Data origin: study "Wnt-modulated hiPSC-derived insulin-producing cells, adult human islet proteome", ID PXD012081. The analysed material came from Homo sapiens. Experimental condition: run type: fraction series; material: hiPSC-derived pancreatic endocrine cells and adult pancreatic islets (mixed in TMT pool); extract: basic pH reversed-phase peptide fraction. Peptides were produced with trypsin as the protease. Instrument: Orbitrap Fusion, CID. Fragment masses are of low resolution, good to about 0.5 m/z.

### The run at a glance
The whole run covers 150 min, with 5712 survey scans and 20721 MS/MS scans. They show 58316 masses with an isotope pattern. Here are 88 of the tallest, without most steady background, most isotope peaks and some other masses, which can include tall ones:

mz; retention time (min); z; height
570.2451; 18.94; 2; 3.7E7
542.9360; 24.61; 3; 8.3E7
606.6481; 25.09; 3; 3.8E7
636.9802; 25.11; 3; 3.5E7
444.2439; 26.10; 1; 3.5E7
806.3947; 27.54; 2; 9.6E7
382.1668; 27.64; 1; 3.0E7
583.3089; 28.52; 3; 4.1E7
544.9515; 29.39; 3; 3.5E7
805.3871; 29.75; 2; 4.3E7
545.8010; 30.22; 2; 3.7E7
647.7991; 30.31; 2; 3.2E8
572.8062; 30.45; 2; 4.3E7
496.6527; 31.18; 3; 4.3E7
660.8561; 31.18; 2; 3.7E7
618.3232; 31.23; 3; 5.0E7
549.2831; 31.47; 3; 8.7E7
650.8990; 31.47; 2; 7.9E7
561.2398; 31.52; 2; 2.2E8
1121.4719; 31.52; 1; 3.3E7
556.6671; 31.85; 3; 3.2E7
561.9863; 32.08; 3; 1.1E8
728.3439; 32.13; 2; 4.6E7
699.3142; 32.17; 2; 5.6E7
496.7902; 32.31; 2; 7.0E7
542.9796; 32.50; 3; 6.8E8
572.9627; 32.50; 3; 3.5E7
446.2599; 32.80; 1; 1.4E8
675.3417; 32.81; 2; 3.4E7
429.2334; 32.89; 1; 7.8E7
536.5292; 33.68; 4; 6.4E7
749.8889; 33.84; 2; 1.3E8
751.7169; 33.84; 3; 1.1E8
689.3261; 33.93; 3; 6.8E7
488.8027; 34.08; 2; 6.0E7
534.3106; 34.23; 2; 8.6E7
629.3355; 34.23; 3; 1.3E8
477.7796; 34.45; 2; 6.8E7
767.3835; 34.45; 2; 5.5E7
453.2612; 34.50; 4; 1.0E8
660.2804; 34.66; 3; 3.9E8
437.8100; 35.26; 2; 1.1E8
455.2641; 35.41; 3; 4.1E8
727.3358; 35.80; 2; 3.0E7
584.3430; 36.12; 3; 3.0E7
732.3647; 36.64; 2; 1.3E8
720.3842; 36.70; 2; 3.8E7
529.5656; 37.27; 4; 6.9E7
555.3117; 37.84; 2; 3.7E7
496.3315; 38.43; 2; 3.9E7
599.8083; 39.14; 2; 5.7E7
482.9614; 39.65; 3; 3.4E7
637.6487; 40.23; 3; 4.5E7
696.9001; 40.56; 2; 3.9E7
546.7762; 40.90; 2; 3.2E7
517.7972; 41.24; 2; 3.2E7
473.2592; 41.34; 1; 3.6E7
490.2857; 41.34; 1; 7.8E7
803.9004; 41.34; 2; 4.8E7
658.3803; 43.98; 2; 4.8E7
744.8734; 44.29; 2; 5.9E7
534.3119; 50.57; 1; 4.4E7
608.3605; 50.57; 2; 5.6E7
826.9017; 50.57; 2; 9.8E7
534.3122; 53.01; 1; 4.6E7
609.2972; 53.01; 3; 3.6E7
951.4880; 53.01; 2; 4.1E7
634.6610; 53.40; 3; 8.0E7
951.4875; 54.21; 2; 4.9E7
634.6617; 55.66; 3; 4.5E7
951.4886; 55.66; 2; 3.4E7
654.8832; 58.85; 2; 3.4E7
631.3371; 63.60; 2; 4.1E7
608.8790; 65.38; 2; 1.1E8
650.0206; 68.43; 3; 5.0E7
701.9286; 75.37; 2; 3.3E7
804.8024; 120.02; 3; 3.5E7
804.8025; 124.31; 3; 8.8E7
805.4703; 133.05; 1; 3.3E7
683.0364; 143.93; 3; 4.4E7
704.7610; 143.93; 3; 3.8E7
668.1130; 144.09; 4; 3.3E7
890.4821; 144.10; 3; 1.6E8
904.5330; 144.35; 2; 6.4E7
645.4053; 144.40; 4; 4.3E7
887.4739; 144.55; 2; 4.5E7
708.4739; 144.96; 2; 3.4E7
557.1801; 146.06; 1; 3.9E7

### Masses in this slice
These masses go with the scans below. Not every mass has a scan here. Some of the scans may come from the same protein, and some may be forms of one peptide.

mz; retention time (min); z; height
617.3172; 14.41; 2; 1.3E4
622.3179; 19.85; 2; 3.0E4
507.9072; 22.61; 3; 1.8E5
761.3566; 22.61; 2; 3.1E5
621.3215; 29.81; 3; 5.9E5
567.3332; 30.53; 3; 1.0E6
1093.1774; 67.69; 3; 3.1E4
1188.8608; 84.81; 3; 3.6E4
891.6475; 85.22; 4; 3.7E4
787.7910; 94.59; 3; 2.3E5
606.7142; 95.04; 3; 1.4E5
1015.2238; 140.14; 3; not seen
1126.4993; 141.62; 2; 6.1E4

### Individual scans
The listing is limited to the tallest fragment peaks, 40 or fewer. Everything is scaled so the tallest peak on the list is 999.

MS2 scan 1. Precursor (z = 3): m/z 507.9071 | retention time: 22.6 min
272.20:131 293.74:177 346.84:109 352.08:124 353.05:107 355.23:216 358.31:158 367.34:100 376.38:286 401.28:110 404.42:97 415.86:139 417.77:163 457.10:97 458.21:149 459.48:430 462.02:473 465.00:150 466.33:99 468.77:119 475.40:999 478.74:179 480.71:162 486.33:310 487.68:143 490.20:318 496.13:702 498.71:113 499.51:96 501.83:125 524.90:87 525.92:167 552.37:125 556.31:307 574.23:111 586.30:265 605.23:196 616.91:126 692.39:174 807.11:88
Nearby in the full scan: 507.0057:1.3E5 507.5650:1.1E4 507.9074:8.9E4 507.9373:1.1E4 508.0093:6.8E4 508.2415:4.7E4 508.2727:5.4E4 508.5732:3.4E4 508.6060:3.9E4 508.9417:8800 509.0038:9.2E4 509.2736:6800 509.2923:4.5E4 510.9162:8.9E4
Leading candidate: [TMT6plex]-DIQEDSGM[Oxidation]EPR
Est. probability: 99%
Peak identities:
y(2): 272.20
y(3): 401.28
y(5): 605.23
y(6): 692.39
y(6)²⁺: 346.84
y(7)²⁺: 404.42
y(8)²⁺: 468.77
b(2): 458.21
b(3): 586.30
b(5)²⁺: 415.86
b(6)²⁺: 459.48
b(7)²⁺: 487.68
b(7)-H2O²⁺: 478.74
b(8)-H2O²⁺: 552.37
b(9)-H2O²⁺: 616.91

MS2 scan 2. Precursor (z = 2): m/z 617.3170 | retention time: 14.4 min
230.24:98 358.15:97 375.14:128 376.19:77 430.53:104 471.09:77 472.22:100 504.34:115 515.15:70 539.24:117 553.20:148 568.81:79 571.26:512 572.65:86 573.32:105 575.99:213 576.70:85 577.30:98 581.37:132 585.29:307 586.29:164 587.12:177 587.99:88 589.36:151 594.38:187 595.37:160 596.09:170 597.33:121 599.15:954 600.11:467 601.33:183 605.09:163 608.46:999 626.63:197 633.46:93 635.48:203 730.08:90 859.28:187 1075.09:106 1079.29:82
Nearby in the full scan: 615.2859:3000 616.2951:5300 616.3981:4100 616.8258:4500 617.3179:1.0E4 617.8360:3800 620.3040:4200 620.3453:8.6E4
Leading candidate: [TMT6plex]-QNEEELSR
Est. probability: 99%
Peak identities:
y(3): 375.14
y(4): 504.34
y(5): 633.46
b(1): 358.15
b(2): 472.22
b(5): 859.28
a(3): 573.32
prec-H2O²⁺: 608.46

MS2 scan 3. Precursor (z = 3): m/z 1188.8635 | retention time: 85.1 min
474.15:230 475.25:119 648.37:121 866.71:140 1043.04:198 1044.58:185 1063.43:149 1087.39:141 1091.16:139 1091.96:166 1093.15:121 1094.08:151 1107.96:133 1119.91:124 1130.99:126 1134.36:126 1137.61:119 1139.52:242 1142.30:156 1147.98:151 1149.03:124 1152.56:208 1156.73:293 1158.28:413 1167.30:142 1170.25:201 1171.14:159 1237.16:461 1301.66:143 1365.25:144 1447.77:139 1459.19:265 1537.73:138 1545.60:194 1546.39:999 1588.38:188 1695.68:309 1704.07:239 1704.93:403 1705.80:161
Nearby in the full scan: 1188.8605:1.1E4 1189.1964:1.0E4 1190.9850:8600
Leading candidate: [TMT6plex]-C[Carbamidomethyl]EEGQEEGGC[Carbamidomethyl]LPRPQC[Carbamidomethyl]PQEC[Carbamidomethyl]AC[Carbamidomethyl]LDTVVR isolated at M+1
Est. probability: 85%
Also possible: something unlisted [15%]
Peak identities:
y(4): 474.15
y(21)²⁺: 1237.16
y(22)²⁺: 1301.66
b(7): 1091.16
b(10): 1365.25
b(13)²⁺: 866.71
b(17)²⁺: 1107.96
b(24)²⁺: 1545.60
b(27)²⁺: 1695.68

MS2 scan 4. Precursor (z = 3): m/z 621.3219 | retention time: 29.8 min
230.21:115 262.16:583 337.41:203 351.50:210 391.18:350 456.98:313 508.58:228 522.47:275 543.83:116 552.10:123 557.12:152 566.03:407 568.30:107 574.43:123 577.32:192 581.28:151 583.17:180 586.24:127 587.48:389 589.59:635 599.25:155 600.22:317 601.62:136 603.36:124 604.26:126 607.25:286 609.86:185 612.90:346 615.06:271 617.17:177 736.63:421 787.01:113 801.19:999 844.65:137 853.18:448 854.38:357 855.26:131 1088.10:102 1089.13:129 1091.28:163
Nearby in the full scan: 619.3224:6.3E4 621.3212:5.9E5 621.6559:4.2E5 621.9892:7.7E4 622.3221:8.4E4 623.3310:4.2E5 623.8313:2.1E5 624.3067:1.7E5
Leading candidate: [TMT6plex]-NK[TMT6plex]PNMSDPEESR
Est. probability: 99%
Peak identities:
y(2): 262.16
y(3): 391.18
y(5): 617.17
y(10)²⁺: 581.28
b(2)²⁺: 351.50
b(4)²⁺: 456.98
b(5)²⁺: 522.47
b(6)²⁺: 566.03
b(9)²⁺: 736.63
b(10)²⁺: 801.19
b(11)²⁺: 844.65
y(5)-H2O: 599.25

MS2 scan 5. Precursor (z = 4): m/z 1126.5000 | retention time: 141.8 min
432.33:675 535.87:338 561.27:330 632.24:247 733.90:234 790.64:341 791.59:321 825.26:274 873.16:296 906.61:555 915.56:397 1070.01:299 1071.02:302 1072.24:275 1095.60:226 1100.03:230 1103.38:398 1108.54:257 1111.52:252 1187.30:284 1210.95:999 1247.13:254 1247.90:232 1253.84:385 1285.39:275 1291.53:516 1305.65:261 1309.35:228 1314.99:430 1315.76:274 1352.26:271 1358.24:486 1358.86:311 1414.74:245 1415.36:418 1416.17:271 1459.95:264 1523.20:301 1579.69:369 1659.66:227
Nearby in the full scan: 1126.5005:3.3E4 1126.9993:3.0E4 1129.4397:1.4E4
Leading candidate: [TMT6plex]-C[Carbamidomethyl]VHGQC[Carbamidomethyl]VPLDALSYSC[Carbamidomethyl]QC[Carbamidomethyl]QDGYSGALC[Carbamidomethyl]NQAGALAEPC[Carbamidomethyl]R isolated at M+1
Est. probability: 85%
Also possible: something unlisted [15%]
Peak identities:
y(3): 432.33
y(4): 561.27
y(5): 632.24
y(8): 873.16
b(7)²⁺: 535.87
b(11)²⁺: 733.90
b(12): 1579.69
b(12)²⁺: 790.64
b(14)²⁺: 915.56
b(17)²⁺: 1103.38
b(19)²⁺: 1247.13
b(22)²⁺: 1414.74
y(30)-NH3²⁺ or y(30)-H2O²⁺: 1659.66

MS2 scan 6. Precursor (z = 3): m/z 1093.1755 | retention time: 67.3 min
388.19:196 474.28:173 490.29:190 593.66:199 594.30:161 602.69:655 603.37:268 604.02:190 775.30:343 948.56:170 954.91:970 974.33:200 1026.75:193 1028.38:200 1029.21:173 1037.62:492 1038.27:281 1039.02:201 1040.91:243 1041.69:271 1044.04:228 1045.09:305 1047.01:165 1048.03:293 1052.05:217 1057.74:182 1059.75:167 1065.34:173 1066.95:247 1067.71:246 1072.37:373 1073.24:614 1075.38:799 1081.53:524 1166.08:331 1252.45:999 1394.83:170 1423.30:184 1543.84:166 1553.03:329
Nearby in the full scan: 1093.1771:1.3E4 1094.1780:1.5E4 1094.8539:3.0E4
Leading candidate: [TMT6plex]-ADLLQREEEEEEEEDQEGDRETTIR
Est. probability: 60%
Also possible: something unlisted [40%]
Peak identities:
y(4): 490.29
y(6): 775.30
y(8)²⁺: 474.28
y(10)²⁺: 602.69
y(23)³⁺: 954.91
b(15)²⁺: 1037.62
b(17)²⁺: 1166.08
b(19)²⁺: 1252.45
b(21)²⁺: 1394.83
b(15)-H2O²⁺: 1028.38
a(2) or y(6)²⁺: 388.19

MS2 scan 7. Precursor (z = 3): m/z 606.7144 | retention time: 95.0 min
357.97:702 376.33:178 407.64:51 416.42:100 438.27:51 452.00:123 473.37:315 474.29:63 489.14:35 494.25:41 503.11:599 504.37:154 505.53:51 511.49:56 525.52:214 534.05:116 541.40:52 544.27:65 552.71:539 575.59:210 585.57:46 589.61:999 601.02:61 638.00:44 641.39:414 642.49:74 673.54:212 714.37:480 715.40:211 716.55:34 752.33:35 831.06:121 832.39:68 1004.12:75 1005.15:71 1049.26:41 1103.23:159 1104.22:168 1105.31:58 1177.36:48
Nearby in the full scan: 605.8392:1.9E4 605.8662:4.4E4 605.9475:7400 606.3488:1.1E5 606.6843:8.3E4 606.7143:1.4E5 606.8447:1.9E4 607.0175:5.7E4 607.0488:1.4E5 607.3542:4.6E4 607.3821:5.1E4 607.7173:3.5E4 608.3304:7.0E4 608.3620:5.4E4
Leading candidate: [TMT6plex]-K[TMT6plex]LMAFQPAPK[TMT6plex]
Est. probability: 99%
Peak identities:
y(1): 376.33
y(2): 473.37
y(3): 544.27
y(4): 641.39
y(7)²⁺: 494.25
b(3)²⁺: 416.42
b(4)²⁺: 452.00
b(5)²⁺: 525.52
b(6)²⁺: 589.61
b(7)²⁺: 638.00
b(8)²⁺: 673.54
prec-H2O³⁺: 601.02
y(2) M+1: 474.29
y(4) M+1: 642.49

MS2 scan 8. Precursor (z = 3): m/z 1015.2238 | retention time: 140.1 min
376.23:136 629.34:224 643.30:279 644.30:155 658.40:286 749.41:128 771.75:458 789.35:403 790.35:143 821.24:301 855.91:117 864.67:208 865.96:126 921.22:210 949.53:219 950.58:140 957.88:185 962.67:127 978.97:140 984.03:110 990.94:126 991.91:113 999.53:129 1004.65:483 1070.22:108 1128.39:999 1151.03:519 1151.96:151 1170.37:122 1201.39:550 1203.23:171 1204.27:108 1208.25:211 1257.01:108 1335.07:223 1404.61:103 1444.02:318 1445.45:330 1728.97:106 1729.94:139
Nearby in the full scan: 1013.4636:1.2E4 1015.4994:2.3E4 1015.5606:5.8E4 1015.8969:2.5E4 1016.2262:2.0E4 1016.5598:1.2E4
Leading candidate: [TMT6plex]-LQGDSEVK[TMT6plex]PEVSLGLEDC[Carbamidomethyl]PGVK[TMT6plex]
Est. probability: 99%
Peak identities:
y(1): 376.23
y(4): 629.34
y(5): 789.35
y(14): 1728.97
y(18)²⁺: 1201.39
b(4): 643.30
b(8)²⁺: 658.40
b(10)²⁺: 771.75
b(11)²⁺: 821.24
b(12)²⁺: 864.67
b(13)²⁺: 921.22
b(14)²⁺: 949.53
b(17)²⁺: 1128.39
b(18)²⁺: 1208.25
b(19)²⁺: 1257.01
b(21)²⁺: 1335.07
b(4) M+1: 644.30
y(5) M+1: 790.35
y(14) M+1: 1729.94

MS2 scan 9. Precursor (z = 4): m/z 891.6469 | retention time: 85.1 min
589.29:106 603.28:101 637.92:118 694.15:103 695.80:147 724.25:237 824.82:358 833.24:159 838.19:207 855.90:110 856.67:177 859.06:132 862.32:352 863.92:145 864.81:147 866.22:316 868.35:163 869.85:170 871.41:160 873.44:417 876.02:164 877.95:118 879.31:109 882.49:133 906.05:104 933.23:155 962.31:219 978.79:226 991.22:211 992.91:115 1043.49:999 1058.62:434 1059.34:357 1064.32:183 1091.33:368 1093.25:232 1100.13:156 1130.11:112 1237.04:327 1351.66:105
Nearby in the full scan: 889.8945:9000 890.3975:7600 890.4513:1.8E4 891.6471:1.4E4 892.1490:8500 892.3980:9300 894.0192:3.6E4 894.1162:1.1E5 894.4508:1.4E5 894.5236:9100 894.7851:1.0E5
Leading candidate: [TMT6plex]-C[Carbamidomethyl]EEGQEEGGC[Carbamidomethyl]LPRPQC[Carbamidomethyl]PQEC[Carbamidomethyl]AC[Carbamidomethyl]LDTVVR
Est. probability: 90%
Peak identities:
y(5): 589.29
y(7): 862.32
y(8): 933.23
y(12)²⁺: 724.25
y(17)²⁺: 1043.49
y(18)²⁺: 1100.13
y(21)²⁺: 1237.04
b(5): 833.24
b(6): 962.31
b(7): 1091.33
b(13)²⁺: 866.22
b(15)²⁺: 978.79
b(16)²⁺: 1059.34
b(21)²⁺: 1351.66
b(14)-H2O²⁺: 906.05
y(14)²⁺ or y(22)³⁺: 868.35

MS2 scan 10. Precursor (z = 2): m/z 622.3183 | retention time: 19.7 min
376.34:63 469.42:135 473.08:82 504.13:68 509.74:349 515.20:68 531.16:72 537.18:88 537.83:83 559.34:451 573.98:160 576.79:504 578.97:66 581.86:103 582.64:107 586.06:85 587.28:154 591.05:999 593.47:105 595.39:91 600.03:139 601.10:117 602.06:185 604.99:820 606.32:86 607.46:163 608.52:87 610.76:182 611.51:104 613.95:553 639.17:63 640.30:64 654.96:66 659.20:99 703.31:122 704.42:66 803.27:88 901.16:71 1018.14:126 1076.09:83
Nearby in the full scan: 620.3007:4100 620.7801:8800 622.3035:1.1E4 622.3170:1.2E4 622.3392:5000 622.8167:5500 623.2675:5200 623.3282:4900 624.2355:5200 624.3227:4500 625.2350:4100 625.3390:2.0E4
Leading candidate: unassigned

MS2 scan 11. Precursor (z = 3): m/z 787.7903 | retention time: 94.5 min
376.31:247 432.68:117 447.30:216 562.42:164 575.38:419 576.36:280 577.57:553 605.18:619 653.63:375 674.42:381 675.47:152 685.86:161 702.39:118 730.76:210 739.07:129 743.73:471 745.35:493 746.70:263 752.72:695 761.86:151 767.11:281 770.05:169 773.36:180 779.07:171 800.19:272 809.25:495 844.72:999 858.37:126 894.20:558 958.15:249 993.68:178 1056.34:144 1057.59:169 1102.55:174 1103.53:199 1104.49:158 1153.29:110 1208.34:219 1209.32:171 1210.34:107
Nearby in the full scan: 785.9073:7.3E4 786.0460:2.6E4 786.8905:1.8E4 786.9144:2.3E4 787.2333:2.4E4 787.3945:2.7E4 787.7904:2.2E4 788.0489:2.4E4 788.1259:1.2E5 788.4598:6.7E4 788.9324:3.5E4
Leading candidate: [TMT6plex]-K[TMT6plex]FEC[Carbamidomethyl]QGPPTLAVQAK[TMT6plex]
Est. probability: 99%
Peak identities:
y(1): 376.31
y(2): 447.30
y(3): 575.38
y(4): 674.42
y(5): 745.35
y(9)²⁺: 577.57
b(7)²⁺: 653.63
b(9)²⁺: 752.72
b(10)²⁺: 809.25
b(11)²⁺: 844.72
b(12)²⁺: 894.20
b(13)²⁺: 958.15
b(14)²⁺: 993.68
y(4) M+1: 675.47

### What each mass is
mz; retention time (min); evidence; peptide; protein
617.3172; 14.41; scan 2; [TMT6plex]-QNEEELSR; TRIP11
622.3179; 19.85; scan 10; unknown; -
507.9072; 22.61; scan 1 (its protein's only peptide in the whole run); [TMT6plex]-DIQEDSGM[Oxidation]EPR; ZMPSTE24 (rests on one peptide)
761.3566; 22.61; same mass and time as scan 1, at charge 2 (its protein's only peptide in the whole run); [TMT6plex]-DIQEDSGM[Oxidation]EPR; ZMPSTE24 (rests on one peptide)
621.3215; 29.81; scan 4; [TMT6plex]-NK[TMT6plex]PNMSDPEESR; NCAPD2
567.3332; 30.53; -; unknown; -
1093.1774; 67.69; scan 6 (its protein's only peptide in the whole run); [TMT6plex]-ADLLQREEEEEEEEDQEGDRETTIR (uncertain); PWP2, if the peptide is right (rests on one peptide)
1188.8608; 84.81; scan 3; [TMT6plex]-C[Carbamidomethyl]EEGQEEGGC[Carbamidomethyl]LPRPQC[Carbamidomethyl]PQEC[Carbamidomethyl]AC[Carbamidomethyl]LDTVVR isolated at M+1; SLIT1
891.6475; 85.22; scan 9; [TMT6plex]-C[Carbamidomethyl]EEGQEEGGC[Carbamidomethyl]LPRPQC[Carbamidomethyl]PQEC[Carbamidomethyl]AC[Carbamidomethyl]LDTVVR; SLIT1
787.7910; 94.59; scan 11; [TMT6plex]-K[TMT6plex]FEC[Carbamidomethyl]QGPPTLAVQAK[TMT6plex]; SLIT1
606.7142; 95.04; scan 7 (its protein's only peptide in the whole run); [TMT6plex]-K[TMT6plex]LMAFQPAPK[TMT6plex]; PYCR2 (rests on one peptide)
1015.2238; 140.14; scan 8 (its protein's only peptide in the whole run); [TMT6plex]-LQGDSEVK[TMT6plex]PEVSLGLEDC[Carbamidomethyl]PGVK[TMT6plex]; ARMCX1 (rests on one peptide)
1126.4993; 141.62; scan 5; [TMT6plex]-C[Carbamidomethyl]VHGQC[Carbamidomethyl]VPLDALSYSC[Carbamidomethyl]QC[Carbamidomethyl]QDGYSGALC[Carbamidomethyl]NQAGALAEPC[Carbamidomethyl]R isolated at M+1; SLIT1

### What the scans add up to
- Scans 3, 5, 9 and 11: 3 peptides of Slit homolog 1 protein (SLIT1, O75093). These scans cover residues 719-746, 911-925 and 1386-1423 of its 1534 residues.